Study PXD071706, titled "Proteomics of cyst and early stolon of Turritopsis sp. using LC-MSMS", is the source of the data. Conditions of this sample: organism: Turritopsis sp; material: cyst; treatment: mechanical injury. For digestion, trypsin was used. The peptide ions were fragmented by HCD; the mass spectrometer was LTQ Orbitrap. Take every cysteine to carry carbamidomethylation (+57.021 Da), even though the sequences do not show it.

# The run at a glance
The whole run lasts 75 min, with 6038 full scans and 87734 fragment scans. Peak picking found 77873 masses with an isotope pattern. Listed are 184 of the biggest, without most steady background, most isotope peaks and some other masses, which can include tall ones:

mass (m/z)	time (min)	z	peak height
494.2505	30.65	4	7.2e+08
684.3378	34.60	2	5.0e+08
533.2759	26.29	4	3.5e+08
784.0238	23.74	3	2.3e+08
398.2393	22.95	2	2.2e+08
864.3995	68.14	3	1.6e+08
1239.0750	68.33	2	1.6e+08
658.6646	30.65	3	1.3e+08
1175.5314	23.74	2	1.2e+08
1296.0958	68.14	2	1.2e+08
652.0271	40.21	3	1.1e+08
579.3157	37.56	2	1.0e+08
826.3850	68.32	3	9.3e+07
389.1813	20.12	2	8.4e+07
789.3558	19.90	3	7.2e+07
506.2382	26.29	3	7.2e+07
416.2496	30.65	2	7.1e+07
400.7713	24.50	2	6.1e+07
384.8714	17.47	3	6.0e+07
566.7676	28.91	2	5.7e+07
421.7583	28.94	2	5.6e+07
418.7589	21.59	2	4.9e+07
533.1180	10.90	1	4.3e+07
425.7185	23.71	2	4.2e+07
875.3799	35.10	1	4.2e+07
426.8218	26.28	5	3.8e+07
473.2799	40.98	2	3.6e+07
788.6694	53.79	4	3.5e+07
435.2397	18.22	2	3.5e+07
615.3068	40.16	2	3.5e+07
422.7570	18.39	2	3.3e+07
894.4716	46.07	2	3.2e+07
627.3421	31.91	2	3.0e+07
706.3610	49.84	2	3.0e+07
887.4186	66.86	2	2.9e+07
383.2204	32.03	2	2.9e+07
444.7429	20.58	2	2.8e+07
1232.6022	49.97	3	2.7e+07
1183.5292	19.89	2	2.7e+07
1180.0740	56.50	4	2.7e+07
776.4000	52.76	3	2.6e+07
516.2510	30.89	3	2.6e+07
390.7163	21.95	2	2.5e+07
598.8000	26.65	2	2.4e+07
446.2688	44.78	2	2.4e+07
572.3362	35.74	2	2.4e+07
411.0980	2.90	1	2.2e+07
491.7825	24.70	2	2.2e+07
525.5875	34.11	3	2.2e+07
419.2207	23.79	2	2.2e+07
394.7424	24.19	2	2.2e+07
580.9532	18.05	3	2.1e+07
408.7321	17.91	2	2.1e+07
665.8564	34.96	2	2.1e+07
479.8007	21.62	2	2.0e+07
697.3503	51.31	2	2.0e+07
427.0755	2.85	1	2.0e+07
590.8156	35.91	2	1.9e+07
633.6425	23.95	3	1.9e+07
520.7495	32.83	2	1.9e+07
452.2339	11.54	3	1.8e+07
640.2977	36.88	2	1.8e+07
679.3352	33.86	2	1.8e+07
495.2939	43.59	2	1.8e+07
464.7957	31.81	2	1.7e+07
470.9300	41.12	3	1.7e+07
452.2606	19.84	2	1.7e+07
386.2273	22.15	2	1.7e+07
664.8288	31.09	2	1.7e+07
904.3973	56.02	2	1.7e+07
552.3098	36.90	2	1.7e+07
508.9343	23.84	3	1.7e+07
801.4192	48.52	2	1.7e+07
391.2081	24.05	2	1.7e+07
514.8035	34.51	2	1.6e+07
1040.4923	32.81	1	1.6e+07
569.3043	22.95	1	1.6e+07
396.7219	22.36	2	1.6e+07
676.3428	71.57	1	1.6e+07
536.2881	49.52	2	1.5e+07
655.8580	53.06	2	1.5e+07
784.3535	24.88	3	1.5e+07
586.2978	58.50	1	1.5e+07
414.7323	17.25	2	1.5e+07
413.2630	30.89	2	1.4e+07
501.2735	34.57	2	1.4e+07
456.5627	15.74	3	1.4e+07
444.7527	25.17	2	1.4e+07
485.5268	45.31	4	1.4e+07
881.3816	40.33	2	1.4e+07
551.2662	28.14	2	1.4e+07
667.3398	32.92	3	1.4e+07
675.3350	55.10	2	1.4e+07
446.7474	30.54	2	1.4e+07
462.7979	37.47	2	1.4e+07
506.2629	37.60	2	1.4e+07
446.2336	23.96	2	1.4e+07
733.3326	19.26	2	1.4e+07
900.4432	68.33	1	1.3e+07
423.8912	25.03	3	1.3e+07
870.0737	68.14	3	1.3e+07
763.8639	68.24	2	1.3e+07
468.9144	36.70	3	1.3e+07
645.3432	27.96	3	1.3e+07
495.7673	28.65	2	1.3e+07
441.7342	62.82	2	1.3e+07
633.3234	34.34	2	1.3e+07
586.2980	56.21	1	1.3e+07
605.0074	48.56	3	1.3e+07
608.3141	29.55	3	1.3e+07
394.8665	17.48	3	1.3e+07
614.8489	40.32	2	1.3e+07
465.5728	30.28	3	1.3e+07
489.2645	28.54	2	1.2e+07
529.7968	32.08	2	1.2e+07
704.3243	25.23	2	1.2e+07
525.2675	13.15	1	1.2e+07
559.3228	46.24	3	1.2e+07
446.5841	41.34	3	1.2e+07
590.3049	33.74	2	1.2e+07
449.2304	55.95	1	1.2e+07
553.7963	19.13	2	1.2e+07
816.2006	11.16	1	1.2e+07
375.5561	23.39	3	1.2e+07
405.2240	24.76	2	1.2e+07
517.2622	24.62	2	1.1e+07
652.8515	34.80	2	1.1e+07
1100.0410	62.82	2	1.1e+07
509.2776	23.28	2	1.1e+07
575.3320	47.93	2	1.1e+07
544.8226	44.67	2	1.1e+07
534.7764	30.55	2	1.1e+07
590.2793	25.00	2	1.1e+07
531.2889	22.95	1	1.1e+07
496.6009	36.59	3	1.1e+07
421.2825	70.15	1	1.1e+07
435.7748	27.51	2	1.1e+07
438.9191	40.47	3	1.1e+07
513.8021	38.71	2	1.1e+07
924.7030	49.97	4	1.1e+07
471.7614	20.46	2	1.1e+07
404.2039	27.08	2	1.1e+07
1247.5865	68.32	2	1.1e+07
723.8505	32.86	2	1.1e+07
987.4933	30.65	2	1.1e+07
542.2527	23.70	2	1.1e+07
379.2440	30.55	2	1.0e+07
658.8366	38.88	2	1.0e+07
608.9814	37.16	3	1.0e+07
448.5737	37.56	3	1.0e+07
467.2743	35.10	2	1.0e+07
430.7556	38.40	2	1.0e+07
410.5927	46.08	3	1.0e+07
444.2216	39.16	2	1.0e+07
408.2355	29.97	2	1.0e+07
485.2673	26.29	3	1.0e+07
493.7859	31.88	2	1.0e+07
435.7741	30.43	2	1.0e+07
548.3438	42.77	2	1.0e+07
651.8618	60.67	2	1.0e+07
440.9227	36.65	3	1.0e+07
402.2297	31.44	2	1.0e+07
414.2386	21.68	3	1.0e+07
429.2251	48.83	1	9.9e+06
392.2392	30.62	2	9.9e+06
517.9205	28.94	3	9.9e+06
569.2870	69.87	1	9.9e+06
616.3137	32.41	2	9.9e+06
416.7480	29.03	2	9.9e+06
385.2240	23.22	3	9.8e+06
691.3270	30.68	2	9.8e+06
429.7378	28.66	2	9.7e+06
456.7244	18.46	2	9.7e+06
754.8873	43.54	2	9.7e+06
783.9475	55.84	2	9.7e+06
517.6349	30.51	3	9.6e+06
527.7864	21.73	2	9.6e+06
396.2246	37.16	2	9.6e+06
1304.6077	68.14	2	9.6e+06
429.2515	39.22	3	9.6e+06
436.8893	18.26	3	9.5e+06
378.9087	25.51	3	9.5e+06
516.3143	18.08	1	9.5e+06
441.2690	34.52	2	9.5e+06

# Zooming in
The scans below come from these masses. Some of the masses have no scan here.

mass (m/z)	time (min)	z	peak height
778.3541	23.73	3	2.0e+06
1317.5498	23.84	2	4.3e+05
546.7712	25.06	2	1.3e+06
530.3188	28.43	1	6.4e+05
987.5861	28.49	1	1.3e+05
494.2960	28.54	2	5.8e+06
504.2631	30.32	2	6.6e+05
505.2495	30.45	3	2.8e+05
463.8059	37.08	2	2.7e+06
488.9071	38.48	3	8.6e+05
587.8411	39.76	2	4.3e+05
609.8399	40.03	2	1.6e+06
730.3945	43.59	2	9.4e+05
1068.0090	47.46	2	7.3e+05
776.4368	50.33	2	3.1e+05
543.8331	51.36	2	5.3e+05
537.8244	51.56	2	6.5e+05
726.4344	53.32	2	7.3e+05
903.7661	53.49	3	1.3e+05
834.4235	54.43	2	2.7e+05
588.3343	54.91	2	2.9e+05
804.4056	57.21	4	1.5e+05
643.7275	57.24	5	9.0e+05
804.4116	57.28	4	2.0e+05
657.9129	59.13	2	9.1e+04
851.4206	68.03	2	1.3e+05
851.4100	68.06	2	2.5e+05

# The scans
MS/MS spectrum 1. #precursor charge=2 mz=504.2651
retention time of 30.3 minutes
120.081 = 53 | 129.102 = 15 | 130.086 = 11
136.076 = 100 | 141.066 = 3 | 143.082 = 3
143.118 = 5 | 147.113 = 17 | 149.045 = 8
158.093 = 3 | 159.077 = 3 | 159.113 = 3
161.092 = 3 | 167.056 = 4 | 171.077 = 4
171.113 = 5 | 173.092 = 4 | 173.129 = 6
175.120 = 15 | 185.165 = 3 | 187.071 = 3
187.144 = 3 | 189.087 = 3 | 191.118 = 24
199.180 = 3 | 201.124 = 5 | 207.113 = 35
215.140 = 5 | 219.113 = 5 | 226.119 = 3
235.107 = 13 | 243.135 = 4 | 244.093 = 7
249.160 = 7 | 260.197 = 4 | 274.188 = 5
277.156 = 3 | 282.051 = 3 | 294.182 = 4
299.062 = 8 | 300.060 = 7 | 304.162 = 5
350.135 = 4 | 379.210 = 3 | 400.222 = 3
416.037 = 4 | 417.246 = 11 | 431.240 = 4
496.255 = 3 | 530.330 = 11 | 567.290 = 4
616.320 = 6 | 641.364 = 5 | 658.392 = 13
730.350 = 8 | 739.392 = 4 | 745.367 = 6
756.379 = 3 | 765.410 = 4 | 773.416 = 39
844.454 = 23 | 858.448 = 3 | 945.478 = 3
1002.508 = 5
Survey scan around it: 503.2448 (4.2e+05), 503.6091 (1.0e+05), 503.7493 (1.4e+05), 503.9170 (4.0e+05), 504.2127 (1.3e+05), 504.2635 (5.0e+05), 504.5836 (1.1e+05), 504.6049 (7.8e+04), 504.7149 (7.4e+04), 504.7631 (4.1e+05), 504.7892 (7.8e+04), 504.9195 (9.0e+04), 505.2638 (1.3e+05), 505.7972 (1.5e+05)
Fragment assignments: 175.120 y1+, 304.162 y2+, 417.246 y3+, 530.330 y4+, 658.392 y5+, 773.416 y6+, 844.454 y7+, 235.107 b2+, 350.135 b3+, 158.093 y1-NH3+, 400.222 y3-NH3+, 641.364 y5-NH3+, 207.113 a2+, 159.077 int(AD-CO), 187.071 int(AD), 215.140 int(LE-CO), 243.135 int(LE), 244.093 int(DQ), 136.076 imm(Y)
Top candidate: YADQILER 0.99

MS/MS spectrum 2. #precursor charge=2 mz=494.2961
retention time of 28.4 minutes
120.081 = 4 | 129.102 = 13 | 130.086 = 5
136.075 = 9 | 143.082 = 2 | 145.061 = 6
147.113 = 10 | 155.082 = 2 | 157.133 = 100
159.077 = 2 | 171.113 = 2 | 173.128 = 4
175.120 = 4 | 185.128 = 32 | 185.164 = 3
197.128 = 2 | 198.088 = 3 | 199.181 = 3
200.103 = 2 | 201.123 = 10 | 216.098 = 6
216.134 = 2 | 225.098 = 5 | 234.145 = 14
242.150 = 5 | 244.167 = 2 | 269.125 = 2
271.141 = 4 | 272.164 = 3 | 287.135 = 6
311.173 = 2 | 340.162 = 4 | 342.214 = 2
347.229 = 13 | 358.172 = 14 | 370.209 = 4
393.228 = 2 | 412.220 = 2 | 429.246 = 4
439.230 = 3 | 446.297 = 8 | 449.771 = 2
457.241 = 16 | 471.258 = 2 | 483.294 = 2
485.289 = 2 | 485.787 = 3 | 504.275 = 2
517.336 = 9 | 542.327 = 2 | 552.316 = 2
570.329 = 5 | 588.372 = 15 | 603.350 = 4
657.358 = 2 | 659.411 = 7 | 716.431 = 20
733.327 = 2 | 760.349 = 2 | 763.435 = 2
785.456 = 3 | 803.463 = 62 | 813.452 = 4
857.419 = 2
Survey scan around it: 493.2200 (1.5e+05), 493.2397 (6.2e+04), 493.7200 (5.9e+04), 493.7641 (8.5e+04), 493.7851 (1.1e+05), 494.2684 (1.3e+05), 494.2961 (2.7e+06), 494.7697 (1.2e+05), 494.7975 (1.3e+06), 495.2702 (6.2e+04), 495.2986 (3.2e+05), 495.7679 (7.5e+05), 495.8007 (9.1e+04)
Fragment assignments: 147.113 y1+, 234.145 y2+, 347.229 y3+, 446.297 y4+, 517.336 y5+, 588.372 y6+, 659.411 y7+, 716.431 y8+, 803.463 y9+, 185.128 b2+, 272.164 b3+, 471.258 b6+, 129.102 y1-H2O+, 130.086 y1-NH3+, 216.134 y2-H2O+, 785.456 y9-H2O+, 393.228 y9-H2O++, 449.771 y10-H2O++, 311.173 b4-H2O+, 157.133 a2+, 244.167 a3+, 485.289 precursor-H2O++, 485.787 precursor-NH3++, 143.082 int(AA), 145.061 int(SG), 171.113 int(AV), 173.128 int(LS-CO), 198.088 int(SGA-H2O), 200.103 int(GAA), 201.123 int(LS), 216.098 int(SGA), 242.150 int(AAV), 271.141 int(GAAA), 287.135 int(SGAA)
Top candidate: ALSGAAAVISK 0.99

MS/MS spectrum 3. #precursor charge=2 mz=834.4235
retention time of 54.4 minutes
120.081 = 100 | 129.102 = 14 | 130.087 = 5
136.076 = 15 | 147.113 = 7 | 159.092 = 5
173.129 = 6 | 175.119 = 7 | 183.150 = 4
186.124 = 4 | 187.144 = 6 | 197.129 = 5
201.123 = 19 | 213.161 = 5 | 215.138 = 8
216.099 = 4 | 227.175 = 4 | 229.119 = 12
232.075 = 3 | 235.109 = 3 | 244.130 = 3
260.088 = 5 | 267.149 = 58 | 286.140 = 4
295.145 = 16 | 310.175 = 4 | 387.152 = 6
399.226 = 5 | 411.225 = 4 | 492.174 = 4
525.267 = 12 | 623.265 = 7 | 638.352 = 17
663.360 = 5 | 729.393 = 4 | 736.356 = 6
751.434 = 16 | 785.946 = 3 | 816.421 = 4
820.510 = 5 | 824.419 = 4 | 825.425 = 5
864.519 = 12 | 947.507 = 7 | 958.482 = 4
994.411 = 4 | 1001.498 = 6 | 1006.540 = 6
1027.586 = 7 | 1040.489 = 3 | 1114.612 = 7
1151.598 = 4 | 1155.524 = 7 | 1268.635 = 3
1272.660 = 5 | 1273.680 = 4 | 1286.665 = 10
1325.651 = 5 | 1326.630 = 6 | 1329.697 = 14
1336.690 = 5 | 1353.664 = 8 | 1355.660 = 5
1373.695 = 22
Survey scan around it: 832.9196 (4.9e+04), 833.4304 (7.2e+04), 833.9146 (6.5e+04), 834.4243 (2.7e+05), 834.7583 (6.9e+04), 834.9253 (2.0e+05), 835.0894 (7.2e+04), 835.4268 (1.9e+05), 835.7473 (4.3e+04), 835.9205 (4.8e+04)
Fragment assignments: 147.113 y1+, 310.175 y2+, 411.225 y3+, 525.267 y4+, 638.352 y5+, 751.434 y6+, 864.519 y7+, 1027.586 y8+, 1114.612 y9+, 1286.665 y11+, 1373.695 y12+, 295.145 b2+, 129.102 y1-H2O+, 130.087 y1-NH3+, 267.149 a2+, 216.099 int(NT), 227.175 int(II), 235.109 int(FS), 260.088 int(SGD), 120.081 imm(F), 136.076 imm(Y)
Top candidate: FFSGDSYIILNTYK 0.99

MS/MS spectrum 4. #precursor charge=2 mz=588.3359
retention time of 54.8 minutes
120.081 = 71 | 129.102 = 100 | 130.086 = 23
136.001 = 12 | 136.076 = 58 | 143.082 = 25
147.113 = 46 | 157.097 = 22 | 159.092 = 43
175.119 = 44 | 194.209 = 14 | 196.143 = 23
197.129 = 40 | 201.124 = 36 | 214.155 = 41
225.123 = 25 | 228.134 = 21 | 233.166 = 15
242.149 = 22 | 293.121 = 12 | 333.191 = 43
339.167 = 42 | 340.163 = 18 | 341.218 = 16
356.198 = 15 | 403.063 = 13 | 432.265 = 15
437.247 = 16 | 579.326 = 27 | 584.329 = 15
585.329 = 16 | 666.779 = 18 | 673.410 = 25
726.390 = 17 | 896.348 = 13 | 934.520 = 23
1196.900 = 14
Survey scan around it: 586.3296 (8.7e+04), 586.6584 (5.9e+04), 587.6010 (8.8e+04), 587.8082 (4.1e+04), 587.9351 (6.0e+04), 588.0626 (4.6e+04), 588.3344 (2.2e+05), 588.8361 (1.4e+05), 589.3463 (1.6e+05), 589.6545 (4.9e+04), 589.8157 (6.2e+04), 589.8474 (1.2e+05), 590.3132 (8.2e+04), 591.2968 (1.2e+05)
Fragment assignments: no ion series assigned
Top candidate: unassigned

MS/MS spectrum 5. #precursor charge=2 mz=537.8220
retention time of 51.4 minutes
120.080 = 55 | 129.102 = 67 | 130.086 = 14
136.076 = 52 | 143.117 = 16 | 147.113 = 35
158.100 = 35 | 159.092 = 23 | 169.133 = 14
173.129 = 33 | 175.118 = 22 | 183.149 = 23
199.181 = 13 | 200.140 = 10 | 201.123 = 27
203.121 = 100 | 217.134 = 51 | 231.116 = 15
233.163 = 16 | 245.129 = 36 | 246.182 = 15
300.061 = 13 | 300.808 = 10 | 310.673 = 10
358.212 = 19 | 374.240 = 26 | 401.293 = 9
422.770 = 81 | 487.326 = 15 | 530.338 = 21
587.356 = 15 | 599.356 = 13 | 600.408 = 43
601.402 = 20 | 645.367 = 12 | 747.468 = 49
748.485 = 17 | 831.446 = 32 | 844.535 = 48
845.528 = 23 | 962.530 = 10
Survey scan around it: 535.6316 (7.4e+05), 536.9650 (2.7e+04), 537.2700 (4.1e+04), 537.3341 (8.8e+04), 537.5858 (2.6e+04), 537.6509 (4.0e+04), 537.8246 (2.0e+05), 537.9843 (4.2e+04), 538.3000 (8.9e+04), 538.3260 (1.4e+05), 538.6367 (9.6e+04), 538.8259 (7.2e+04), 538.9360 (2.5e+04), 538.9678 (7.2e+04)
Fragment assignments: 147.113 y1+, 246.182 y2+, 374.240 y3+, 487.326 y4+, 600.408 y5+, 747.468 y6+, 844.535 y7+, 422.770 y7++, 231.116 b2+, 129.102 y1-H2O+, 130.086 y1-NH3+, 203.121 a2+, 217.134 int(PF-CO), 245.129 int(PF), 358.212 int(PFL), 599.356 int(PFLIQ), 120.080 imm(F)
Top candidate: MVPFLIQVK 0.99

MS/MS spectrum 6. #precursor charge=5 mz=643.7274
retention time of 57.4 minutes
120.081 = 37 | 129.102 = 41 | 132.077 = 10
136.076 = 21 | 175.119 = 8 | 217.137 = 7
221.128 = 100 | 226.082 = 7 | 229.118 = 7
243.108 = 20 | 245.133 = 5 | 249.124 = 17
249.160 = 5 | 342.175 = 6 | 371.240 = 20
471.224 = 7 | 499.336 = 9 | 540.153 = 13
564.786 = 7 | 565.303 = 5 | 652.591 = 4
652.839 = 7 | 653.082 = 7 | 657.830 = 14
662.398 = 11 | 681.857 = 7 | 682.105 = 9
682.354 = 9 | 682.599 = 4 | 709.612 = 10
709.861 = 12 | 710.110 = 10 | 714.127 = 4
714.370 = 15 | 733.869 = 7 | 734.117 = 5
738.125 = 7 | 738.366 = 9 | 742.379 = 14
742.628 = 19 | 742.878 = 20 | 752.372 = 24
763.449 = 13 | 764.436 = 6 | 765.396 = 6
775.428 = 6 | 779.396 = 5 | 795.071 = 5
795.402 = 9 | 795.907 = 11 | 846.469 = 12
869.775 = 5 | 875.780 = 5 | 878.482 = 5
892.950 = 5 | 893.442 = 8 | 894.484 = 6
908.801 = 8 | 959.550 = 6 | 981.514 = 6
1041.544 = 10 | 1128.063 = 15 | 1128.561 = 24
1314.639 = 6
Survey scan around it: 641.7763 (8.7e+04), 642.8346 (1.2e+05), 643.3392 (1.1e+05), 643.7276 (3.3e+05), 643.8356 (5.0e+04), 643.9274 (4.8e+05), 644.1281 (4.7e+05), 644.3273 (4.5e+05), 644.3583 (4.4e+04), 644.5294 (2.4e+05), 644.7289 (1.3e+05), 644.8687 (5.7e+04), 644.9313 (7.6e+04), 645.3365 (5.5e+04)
Fragment assignments: 175.119 y1+, 371.240 y3+, 499.336 y4+, 662.398 y5+, 763.449 y6+, 894.484 y7+, 981.514 y8+, 1314.639 y11+, 657.830 y11++, 714.370 y12++, 795.907 y13++, 892.950 y15++, 1128.063 y19++, 752.372 y19+++, 795.071 y20+++, 875.780 y22+++, 908.801 y23+++, 249.124 b2+, 221.128 a2+, 217.137 int(MI-CO), 229.118 int(VE), 243.108 int(NQ), 245.133 int(MI), 342.175 int(NQV), 471.224 int(NQVE), 120.081 imm(F), 136.076 imm(Y), 795.402 y20+++ 13C, 1128.561 y19++ 13C
Top candidate: TFNQVEIKPEMIGHYLGEFSMTYKPVR 0.99

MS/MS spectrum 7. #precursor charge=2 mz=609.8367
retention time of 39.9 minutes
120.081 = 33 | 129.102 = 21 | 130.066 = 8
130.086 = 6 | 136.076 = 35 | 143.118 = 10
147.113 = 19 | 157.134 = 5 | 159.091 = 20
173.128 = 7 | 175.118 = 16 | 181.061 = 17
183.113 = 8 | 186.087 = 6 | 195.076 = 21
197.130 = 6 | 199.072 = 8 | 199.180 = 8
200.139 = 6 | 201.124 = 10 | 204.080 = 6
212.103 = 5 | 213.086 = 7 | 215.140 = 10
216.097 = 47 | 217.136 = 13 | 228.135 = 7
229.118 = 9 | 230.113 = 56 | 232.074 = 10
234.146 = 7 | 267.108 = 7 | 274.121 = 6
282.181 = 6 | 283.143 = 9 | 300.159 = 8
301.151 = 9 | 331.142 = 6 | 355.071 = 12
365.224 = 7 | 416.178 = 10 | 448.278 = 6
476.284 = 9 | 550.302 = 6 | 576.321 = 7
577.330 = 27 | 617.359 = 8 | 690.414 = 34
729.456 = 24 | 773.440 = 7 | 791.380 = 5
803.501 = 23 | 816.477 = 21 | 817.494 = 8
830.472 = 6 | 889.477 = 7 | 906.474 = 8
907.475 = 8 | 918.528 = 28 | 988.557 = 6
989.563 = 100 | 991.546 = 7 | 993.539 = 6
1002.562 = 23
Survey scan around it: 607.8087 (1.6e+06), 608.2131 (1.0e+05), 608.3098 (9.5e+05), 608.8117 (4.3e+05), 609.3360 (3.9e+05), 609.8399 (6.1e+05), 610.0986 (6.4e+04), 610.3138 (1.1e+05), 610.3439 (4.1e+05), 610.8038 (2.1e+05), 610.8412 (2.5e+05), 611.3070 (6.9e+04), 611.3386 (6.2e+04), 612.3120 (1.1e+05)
Fragment assignments: 175.118 y1+, 476.284 y4+, 577.330 y5+, 690.414 y6+, 803.501 y7+, 918.528 y8+, 989.563 y9+, 230.113 b2+, 301.151 b3+, 416.178 b4+, 212.103 b2-H2O+, 213.086 b2-NH3+, 283.143 b3-H2O+
Top candidate: TQADILTLTSR 0.99

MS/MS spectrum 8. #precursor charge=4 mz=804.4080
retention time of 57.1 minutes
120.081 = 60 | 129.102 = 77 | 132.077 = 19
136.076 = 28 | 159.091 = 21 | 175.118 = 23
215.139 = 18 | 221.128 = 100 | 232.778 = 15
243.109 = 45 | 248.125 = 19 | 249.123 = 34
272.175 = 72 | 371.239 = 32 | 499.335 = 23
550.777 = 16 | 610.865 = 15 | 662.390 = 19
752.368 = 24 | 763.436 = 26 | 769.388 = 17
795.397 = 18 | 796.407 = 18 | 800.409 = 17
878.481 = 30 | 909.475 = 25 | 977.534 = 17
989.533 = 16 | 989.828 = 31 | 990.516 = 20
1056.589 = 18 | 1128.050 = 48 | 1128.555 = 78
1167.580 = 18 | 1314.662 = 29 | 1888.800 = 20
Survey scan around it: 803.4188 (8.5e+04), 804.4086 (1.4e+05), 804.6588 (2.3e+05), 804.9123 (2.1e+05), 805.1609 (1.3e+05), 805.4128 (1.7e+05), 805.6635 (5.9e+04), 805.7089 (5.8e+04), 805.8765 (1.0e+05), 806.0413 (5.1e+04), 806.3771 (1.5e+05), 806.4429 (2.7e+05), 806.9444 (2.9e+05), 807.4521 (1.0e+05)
Same neutral mass as scan 6, at another charge and at about the same time. Recurring here: scan 6's y1+, y3+, y4+, y5+, y6+, y11+, y19++ and y19+++.
Fragment assignments: 175.118 y1+, 371.239 y3+, 499.335 y4+, 662.390 y5+, 763.436 y6+, 1314.662 y11+, 1128.050 y19++, 752.368 y19+++, 249.123 b2+, 221.128 a2+, 243.109 int(NQ), 120.081 imm(F), 136.076 imm(Y), 1128.555 y19++ 13C
Top candidate: TFNQVEIKPEMIGHYLGEFSMTYKPVR 0.90

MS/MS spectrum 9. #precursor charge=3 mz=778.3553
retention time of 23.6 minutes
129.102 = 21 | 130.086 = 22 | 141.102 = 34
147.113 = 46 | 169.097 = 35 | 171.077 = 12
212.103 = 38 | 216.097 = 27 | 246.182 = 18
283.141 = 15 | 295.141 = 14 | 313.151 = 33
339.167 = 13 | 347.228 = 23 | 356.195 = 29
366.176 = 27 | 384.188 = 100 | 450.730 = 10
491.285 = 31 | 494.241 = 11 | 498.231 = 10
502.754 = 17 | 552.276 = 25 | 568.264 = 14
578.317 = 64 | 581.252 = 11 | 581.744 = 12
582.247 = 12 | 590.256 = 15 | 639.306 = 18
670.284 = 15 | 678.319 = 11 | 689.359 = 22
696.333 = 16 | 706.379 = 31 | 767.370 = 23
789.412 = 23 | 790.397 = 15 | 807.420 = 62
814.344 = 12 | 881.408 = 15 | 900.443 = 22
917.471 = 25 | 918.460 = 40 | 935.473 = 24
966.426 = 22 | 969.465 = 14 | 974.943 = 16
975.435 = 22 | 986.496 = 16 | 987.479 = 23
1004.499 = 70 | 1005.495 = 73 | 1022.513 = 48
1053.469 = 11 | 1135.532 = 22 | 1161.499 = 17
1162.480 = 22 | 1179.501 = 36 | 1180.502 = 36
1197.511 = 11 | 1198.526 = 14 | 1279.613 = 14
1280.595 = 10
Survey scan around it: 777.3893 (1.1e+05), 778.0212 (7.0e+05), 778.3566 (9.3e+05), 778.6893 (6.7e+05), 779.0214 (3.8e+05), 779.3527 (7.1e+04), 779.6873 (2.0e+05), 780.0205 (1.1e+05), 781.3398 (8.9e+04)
Fragment assignments: no ion series assigned
Top candidate: none found

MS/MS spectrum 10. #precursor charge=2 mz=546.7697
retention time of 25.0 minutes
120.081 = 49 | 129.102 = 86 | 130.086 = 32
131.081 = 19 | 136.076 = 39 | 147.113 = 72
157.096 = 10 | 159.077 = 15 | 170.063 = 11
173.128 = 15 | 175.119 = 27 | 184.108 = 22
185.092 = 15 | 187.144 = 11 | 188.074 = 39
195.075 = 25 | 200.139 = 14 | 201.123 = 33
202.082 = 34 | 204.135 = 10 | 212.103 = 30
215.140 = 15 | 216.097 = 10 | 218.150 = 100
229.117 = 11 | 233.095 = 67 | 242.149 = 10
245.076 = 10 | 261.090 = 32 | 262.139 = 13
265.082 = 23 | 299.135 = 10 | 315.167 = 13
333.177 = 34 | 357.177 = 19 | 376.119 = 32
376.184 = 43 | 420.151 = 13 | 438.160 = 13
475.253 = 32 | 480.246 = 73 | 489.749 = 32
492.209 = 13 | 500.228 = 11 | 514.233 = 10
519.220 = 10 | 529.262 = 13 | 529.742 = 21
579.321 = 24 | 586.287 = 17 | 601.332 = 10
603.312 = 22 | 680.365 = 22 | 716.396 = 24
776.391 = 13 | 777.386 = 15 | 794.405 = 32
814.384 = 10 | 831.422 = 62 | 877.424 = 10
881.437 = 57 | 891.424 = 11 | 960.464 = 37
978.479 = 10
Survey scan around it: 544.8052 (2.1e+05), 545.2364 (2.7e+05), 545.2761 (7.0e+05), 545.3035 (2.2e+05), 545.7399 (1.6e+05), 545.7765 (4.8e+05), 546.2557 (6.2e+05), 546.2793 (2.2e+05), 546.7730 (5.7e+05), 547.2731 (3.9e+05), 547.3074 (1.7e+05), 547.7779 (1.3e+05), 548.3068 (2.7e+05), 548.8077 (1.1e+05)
Fragment assignments: 147.113 y1+, 218.150 y2+, 333.177 y3+, 480.246 y4+, 680.365 y6+, 794.405 y7+, 881.437 y8+, 489.749 y9++, 212.103 b2+, 299.135 b3+, 129.102 y1-H2O+, 130.086 y1-NH3+, 200.139 y2-H2O+, 201.123 y2-NH3+, 315.167 y3-H2O+, 776.391 y7-H2O+, 195.075 b2-NH3+, 184.108 a2+, 157.096 int(PS-CO), 185.092 int(PS), 202.082 int(SN), 216.097 int(NT), 120.081 imm(F)
Top candidate: NPSNTVFDAK 0.99

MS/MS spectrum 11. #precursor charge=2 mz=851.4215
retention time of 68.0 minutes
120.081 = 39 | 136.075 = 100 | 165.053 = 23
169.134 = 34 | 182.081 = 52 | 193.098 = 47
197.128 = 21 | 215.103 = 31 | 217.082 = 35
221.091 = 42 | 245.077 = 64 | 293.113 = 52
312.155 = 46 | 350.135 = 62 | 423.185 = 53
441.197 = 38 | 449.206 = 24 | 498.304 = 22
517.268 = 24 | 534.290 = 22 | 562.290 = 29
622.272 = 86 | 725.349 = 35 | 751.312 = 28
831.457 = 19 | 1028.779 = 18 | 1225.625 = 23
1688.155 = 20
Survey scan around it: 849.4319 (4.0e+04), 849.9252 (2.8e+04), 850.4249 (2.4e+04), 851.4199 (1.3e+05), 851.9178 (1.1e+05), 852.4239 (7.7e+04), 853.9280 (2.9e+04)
Fragment assignments: 182.081 y1+, 622.272 y5+, 751.312 y6+, 221.091 b2+, 350.135 b3+, 449.206 b4+, 562.290 b5+, 725.349 b6+, 293.113 y2-H2O+, 193.098 a2+, 534.290 a5+, 169.134 int(PV-CO), 197.128 int(PV), 215.103 int(VD), 217.082 int(DE-CO), 245.077 int(DE), 312.155 int(PVD), 441.197 int(EPVD), 136.075 imm(Y)
Top candidate: GYEVLYLIEPVDEY 0.99

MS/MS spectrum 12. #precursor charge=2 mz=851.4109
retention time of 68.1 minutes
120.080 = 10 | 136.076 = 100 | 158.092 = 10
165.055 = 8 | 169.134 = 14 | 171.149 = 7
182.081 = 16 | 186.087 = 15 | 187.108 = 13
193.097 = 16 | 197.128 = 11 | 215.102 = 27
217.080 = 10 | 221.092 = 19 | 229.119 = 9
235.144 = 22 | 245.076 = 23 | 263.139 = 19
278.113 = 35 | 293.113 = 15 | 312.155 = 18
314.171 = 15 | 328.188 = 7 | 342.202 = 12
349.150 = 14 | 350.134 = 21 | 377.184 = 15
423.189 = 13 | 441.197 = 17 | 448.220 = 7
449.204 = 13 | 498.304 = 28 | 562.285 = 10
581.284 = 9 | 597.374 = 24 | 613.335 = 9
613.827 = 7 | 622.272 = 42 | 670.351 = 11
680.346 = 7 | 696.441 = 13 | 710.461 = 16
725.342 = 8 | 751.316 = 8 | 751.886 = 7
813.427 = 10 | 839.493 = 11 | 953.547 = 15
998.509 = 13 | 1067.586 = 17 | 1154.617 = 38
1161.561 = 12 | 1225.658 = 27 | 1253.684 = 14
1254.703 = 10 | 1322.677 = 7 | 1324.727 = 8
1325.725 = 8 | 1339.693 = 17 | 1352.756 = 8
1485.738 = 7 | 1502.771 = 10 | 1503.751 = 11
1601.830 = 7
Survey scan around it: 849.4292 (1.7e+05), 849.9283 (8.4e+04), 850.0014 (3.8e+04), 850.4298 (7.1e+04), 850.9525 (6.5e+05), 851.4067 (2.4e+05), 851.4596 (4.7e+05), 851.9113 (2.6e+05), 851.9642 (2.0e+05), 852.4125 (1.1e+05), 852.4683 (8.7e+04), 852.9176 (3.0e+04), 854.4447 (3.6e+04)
The same precursor as scan 11 and at about the same time. The peaks in common include that scan's b2+, b3+, b4+, b5+, b6+, y1+, y5+ and y6+.
Fragment assignments: 182.081 y1+, 622.272 y5+, 751.316 y6+, 221.092 b2+, 350.134 b3+, 449.204 b4+, 562.285 b5+, 725.342 b6+, 293.113 y2-H2O+, 193.097 a2+, 312.155 int(PVD), 342.202 int(EVL), 441.197 int(EPVD), 136.076 imm(Y)
Top candidate: GYEVLYLIEPVDEY 0.99

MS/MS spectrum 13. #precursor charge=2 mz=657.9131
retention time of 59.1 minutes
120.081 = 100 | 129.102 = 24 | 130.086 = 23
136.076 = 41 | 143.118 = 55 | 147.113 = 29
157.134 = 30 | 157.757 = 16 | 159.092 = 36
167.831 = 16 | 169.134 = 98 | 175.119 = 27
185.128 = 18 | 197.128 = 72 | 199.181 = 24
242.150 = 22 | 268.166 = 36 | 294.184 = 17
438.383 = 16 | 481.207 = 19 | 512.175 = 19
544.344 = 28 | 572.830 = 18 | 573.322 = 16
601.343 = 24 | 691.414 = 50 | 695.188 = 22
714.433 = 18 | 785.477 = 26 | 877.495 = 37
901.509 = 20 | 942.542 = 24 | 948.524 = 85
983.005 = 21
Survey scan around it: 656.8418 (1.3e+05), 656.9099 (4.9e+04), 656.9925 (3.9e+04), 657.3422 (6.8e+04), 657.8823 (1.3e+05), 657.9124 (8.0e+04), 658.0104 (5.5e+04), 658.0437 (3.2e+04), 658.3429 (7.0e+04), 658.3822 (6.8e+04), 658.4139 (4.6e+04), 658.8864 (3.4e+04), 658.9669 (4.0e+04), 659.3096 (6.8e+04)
Fragment assignments: 147.113 y1+, 197.128 b2+, 268.166 b3+, 601.343 b6+, 714.433 b7+, 942.542 b9+, 129.102 y1-H2O+, 130.086 y1-NH3+, 169.134 a2+
Top candidate: VPAHPVLLDILK 0.75 or something unlisted 0.25

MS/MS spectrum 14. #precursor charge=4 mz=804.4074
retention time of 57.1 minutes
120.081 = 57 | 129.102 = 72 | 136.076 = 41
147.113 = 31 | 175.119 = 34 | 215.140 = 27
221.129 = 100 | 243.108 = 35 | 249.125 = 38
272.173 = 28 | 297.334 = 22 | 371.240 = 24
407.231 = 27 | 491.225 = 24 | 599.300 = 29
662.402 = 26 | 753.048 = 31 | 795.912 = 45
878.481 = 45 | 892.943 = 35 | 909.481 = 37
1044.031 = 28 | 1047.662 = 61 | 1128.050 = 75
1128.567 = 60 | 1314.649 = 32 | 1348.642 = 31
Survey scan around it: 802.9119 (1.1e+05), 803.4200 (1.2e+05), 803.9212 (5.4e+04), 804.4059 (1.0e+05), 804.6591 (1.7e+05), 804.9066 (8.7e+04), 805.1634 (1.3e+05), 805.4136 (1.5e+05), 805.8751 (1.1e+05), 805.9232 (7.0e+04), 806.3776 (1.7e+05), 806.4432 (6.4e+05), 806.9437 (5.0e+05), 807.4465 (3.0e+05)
The same neutral mass as scan 6, in a different charge state and at about the same time. Shared peaks include that scan's b2+, y1+, y3+, y5+, y11+, y13++, y15++ and y19++.
Fragment assignments: 175.119 y1+, 371.240 y3+, 662.402 y5+, 1128.567 y9+, 1314.649 y11+, 795.912 y13++, 892.943 y15++, 1128.050 y19++, 249.125 b2+, 491.225 b4+, 1044.031 b18++, 221.129 a2+, 243.108 int(NQ), 120.081 imm(F), 136.076 imm(Y)
Top candidate: TFNQVEIKPEMIGHYLGEFSMTYKPVR 0.90

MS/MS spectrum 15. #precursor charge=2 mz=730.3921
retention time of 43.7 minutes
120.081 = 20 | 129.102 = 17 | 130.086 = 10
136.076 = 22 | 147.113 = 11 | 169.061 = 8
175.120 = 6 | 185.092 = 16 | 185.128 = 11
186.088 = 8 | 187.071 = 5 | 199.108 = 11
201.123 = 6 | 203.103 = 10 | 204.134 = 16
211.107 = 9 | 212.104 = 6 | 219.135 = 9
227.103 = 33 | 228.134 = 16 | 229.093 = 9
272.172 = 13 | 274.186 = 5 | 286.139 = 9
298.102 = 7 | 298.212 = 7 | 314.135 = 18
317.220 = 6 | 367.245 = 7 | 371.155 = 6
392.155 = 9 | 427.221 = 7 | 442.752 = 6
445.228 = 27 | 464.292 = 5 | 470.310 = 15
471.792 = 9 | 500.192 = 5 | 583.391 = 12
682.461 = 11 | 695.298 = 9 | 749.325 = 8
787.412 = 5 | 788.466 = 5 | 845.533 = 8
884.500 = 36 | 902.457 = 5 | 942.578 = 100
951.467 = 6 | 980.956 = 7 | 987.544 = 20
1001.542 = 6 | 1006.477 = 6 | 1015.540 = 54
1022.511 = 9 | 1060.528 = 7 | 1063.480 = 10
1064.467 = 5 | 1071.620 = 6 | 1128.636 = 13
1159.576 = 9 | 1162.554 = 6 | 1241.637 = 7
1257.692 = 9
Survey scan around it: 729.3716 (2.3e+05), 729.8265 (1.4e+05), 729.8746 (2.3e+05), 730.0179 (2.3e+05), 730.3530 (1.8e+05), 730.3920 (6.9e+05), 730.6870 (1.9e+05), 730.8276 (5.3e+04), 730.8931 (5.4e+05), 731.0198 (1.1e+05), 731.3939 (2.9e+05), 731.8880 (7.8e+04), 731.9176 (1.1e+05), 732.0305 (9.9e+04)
Fragment assignments: 219.135 y2+, 445.228 y4+, 367.245 b3+, 464.292 b4+, 884.500 b8+, 442.752 b8++, 1015.540 b9+, 1241.637 b11+, 201.123 y2-H2O+, 427.221 y4-H2O+, 987.544 a9+, 314.135 int(PES)
Top candidate: LPRPPPPEMPESL 0.65 or something unlisted 0.35

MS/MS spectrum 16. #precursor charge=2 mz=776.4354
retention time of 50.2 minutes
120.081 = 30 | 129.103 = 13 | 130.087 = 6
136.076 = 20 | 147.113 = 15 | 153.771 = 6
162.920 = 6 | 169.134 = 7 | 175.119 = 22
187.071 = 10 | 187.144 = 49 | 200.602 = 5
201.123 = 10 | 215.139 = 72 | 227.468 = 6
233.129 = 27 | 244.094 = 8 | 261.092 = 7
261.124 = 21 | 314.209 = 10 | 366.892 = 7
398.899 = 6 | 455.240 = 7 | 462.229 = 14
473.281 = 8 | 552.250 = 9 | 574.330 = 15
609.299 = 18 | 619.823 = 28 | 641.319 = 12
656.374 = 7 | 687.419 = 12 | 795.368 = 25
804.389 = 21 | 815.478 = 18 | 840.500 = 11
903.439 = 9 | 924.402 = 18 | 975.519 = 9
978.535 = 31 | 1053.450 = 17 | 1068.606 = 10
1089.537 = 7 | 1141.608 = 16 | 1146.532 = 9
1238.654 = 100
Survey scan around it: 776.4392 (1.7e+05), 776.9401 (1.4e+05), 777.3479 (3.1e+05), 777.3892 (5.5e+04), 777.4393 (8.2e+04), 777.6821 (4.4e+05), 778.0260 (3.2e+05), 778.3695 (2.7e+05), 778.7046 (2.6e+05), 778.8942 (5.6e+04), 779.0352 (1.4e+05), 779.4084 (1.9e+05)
Fragment assignments: 175.119 y1+, 473.281 y4+, 687.419 y6+, 815.478 y7+, 1141.608 y9+, 1238.654 y10+, 619.823 y10++, 215.139 b2+, 314.209 b3+, 574.330 b5+, 978.535 b8+, 187.144 a2+, 233.129 int(PY-CO), 261.124 int(PY), 552.250 int(PYYQ), 136.076 imm(Y)
Top candidate: TLVPYYQLTQAVR 0.99

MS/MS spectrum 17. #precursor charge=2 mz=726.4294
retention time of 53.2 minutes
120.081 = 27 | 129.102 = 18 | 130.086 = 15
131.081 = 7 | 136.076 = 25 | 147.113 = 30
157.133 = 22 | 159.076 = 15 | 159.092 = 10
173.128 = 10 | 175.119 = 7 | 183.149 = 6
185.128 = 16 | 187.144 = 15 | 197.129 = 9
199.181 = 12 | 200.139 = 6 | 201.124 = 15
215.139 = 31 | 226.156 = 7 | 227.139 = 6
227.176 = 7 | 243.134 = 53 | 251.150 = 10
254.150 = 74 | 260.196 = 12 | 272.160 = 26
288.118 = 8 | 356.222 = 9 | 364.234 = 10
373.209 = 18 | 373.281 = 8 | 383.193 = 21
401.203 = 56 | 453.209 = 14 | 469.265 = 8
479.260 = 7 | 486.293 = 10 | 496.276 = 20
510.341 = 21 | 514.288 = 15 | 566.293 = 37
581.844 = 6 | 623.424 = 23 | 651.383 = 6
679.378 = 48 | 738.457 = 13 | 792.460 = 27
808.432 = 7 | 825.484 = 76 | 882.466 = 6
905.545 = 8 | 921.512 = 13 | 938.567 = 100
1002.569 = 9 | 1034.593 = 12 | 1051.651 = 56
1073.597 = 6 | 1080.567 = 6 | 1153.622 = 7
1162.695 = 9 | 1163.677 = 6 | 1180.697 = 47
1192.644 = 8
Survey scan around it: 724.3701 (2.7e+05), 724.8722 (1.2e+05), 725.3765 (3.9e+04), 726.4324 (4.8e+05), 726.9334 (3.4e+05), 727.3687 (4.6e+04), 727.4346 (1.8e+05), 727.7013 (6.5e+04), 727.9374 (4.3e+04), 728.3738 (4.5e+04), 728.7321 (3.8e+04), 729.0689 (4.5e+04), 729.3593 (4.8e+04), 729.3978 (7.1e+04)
Fragment assignments: 147.113 y1+, 260.196 y2+, 373.281 y3+, 510.341 y4+, 623.424 y5+, 738.457 y6+, 825.484 y7+, 938.567 y8+, 1051.651 y9+, 1180.697 y10+, 159.076 b2+, 272.160 b3+, 401.203 b4+, 514.288 b5+, 129.102 y1-H2O+, 130.086 y1-NH3+, 1163.677 y10-NH3+, 581.844 y10-H2O++, 254.150 b3-H2O+, 383.193 b4-H2O+, 496.276 b5-H2O+, 131.081 a2+, 373.209 a4+, 486.293 a5+, 173.128 int(LS-CO), 187.144 int(TI-CO), 197.129 int(TI-H2O), 199.181 int(IL-CO), 201.124 int(LS), 215.139 int(TI), 227.176 int(IL), 243.134 int(IE), 251.150 int(IH), 364.234 int(IHL), 453.209 int(SDIH), 479.260 int(DIHL)
Top candidate: GTIEILSDIHLIK 0.99

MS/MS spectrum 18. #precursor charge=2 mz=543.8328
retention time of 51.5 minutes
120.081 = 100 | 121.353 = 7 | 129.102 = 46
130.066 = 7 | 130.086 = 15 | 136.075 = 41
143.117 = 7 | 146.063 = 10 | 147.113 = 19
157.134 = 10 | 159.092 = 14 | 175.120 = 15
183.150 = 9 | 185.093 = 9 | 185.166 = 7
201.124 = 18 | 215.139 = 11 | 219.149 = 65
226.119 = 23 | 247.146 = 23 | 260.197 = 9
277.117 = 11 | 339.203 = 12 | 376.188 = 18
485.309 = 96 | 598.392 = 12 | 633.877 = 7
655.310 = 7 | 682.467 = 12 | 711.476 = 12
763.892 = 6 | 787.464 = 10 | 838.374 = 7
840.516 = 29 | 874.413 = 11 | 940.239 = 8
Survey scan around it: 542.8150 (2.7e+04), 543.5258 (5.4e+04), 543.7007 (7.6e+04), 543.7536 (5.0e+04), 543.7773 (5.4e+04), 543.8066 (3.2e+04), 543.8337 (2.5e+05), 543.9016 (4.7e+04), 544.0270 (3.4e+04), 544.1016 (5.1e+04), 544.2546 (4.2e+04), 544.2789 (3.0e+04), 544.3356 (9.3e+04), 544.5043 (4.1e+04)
Fragment assignments: 147.113 y1+, 260.197 y2+, 485.309 y4+, 598.392 y5+, 711.476 y6+, 840.516 y7+, 247.146 b2+, 376.188 b3+, 129.102 y1-H2O+, 130.086 y1-NH3+, 219.149 a2+, 226.119 int(PQ), 277.117 int(FE), 339.203 int(IPQ), 120.081 imm(F)
Top candidate: VFELIPQLK 0.99

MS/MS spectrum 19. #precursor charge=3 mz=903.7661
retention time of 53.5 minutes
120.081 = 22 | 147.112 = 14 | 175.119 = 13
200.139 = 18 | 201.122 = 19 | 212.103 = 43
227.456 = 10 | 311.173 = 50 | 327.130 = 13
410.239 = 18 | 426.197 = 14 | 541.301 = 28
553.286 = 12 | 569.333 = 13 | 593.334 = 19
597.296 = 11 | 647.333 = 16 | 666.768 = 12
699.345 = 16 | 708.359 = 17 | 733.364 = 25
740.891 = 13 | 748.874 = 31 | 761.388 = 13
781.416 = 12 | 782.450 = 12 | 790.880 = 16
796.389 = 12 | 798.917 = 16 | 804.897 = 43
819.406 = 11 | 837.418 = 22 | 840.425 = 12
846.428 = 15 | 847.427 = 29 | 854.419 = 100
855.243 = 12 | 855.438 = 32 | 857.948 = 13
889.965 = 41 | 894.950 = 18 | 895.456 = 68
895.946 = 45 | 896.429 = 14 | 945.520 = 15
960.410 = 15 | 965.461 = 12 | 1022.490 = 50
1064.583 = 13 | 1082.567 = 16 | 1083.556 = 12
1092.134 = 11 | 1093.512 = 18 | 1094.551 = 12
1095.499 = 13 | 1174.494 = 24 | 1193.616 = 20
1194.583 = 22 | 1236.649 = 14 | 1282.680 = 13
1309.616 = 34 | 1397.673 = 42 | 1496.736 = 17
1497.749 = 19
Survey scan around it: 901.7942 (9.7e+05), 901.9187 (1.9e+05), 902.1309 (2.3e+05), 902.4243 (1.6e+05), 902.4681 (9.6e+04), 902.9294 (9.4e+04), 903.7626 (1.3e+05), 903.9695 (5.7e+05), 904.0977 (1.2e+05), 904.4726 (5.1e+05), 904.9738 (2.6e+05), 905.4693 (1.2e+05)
Fragment assignments: 175.119 y1+, 593.334 y5+, 708.359 y6+, 837.418 y7+, 965.461 y8+, 1022.490 y9+, 1093.512 y10+, 1194.583 y11+, 1309.616 y12+, 819.406 y7-H2O+, 1497.749 b13-H2O+
Top candidate: TLKGEECQIDILDTAGQEDYAAIR 0.90

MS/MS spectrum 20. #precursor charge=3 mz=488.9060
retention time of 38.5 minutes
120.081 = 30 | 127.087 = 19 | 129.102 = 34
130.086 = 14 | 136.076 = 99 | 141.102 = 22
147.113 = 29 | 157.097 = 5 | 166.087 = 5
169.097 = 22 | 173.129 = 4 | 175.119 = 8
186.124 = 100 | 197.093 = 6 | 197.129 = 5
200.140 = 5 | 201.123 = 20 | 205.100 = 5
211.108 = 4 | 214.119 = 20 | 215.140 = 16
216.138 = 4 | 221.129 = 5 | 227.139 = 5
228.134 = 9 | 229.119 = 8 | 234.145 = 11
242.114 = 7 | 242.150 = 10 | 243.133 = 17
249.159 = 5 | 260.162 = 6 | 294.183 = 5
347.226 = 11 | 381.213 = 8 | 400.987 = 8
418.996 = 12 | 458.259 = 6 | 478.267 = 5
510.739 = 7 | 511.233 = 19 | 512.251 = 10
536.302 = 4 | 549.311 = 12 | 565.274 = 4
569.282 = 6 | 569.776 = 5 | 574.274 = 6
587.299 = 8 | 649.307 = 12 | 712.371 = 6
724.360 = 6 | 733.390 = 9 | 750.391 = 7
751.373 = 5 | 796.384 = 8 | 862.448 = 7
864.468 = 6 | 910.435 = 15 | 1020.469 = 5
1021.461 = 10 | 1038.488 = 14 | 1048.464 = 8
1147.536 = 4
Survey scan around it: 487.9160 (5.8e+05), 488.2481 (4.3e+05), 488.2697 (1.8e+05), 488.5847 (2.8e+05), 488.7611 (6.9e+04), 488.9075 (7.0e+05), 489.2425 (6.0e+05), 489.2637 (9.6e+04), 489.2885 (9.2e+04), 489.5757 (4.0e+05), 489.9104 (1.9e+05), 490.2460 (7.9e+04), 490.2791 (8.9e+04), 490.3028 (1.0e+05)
Fragment assignments: 147.113 y1+, 294.183 y2+, 381.213 y3+, 512.251 y4+, 649.307 y5+, 796.384 y6+, 910.435 y7+, 1038.488 y8+, 569.282 y9++, 214.119 b2+, 129.102 y1-H2O+, 130.086 y1-NH3+, 1020.469 y8-H2O+, 1021.461 y8-NH3+, 510.739 y8-H2O++, 511.233 y8-NH3++, 197.093 b2-NH3+, 186.124 a2+, 120.081 imm(F)
Top candidate: NVNVQNFHMSFK 0.99

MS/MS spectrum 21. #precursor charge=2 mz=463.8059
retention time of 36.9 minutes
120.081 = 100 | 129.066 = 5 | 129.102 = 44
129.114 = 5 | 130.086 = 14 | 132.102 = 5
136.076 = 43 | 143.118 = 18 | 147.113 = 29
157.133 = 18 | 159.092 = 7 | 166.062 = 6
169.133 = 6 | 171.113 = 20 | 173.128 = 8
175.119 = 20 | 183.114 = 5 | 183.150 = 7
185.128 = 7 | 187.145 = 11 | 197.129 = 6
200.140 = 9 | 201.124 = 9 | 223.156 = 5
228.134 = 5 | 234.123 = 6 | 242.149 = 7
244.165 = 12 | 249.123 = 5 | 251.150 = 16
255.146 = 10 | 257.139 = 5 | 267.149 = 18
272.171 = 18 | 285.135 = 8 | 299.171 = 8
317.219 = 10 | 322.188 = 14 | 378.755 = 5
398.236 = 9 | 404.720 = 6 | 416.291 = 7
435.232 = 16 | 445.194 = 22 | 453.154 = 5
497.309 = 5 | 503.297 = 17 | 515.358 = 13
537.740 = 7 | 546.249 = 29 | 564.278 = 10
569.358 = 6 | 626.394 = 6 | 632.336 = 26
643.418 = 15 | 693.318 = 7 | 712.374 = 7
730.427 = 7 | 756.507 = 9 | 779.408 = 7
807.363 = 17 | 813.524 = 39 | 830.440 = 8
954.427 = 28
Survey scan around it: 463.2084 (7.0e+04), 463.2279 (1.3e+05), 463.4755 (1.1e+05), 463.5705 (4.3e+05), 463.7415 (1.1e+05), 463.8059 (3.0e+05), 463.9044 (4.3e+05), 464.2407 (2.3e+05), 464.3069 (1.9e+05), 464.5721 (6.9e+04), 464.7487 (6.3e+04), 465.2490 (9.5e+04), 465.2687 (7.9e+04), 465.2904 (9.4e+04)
Fragment assignments: 147.113 y1+, 317.219 y3+, 416.291 y4+, 515.358 y5+, 643.418 y6+, 756.507 y7+, 378.755 y7++, 813.524 y8+, 171.113 b2+, 129.102 y1-H2O+, 130.086 y1-NH3+, 626.394 y6-NH3+, 143.118 a2+, 299.171 int(GLQ)
Top candidate: IGLQVVAVK 0.99

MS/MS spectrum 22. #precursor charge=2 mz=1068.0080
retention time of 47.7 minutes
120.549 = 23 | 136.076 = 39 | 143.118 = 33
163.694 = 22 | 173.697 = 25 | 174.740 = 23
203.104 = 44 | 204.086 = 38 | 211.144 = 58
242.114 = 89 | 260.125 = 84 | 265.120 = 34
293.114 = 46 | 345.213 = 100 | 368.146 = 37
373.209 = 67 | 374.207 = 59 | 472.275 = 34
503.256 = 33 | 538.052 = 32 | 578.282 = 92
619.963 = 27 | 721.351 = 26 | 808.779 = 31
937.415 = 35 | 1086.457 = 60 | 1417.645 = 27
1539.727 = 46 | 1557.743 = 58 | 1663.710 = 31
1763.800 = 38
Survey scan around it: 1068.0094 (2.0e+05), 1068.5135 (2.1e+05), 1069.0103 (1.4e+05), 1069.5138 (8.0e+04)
Fragment assignments: 1417.645 y14+, 1663.710 y16+, 203.104 b2+, 260.125 b3+, 373.209 b4+, 472.275 b5+, 242.114 b3-H2O+, 345.213 a4+, 374.207 int(PIY), 136.076 imm(Y)
Top candidate: TTGIVMDSGDGVTHTVPIYDG 0.85 or something unlisted 0.15

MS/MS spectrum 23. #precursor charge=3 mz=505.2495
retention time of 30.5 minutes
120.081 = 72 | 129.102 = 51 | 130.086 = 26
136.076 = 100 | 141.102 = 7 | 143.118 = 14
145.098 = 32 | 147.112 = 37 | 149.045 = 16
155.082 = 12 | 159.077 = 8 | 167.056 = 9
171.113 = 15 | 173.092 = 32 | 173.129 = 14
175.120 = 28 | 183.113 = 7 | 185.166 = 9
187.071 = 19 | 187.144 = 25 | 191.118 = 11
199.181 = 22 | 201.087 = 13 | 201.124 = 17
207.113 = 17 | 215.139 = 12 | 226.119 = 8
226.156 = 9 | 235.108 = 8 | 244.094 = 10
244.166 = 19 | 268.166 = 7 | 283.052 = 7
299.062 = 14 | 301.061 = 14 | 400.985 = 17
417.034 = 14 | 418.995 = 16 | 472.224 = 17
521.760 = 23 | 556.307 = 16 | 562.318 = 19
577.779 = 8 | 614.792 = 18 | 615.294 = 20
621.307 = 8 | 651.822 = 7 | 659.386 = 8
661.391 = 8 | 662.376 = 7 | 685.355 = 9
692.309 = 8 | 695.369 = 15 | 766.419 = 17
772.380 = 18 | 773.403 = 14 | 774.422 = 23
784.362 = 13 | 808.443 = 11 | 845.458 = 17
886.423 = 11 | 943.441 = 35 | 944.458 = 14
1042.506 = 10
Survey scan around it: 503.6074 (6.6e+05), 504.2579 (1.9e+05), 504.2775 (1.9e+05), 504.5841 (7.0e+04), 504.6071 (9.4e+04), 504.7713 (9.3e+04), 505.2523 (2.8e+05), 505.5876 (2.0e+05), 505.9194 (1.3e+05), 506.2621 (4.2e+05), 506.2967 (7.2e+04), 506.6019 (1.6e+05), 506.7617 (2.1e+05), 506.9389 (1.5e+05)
Fragment assignments: 175.120 y1+, 556.307 y4+, 685.355 y5+, 772.380 y6+, 886.423 y7+, 943.441 y8+, 472.224 y8++, 1042.506 y9+, 521.760 y9++, 614.792 y11++, 173.092 b2+, 155.082 b2-H2O+, 268.166 b3-H2O+, 145.098 a2+, 615.294 y11++ 13C
Top candidate: ATIGEVGNSEHMLR 0.95

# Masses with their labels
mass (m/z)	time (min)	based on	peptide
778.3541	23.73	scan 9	unlabelled
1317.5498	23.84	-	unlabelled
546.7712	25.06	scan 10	NPSNTVFDAK
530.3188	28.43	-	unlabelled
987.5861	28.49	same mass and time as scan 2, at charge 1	ALSGAAAVISK
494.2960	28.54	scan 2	ALSGAAAVISK
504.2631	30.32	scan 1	YADQILER
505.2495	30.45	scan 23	ATIGEVGNSEHMLR
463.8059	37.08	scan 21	IGLQVVAVK
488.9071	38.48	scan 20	NVNVQNFHMSFK
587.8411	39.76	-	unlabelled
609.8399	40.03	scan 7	TQADILTLTSR
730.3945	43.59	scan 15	LPRPPPPEMPESL (uncertain)
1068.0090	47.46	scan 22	TTGIVMDSGDGVTHTVPIYDG
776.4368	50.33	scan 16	TLVPYYQLTQAVR
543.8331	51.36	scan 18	VFELIPQLK
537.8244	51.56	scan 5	MVPFLIQVK
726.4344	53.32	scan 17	GTIEILSDIHLIK
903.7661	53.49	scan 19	TLKGEECQIDILDTAGQEDYAAIR
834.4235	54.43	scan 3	FFSGDSYIILNTYK
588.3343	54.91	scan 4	unlabelled
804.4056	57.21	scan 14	TFNQVEIKPEMIGHYLGEFSMTYKPVR
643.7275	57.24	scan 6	TFNQVEIKPEMIGHYLGEFSMTYKPVR
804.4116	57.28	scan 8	TFNQVEIKPEMIGHYLGEFSMTYKPVR
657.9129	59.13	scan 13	VPAHPVLLDILK (uncertain)
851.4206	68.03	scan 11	GYEVLYLIEPVDEY
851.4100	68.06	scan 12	GYEVLYLIEPVDEY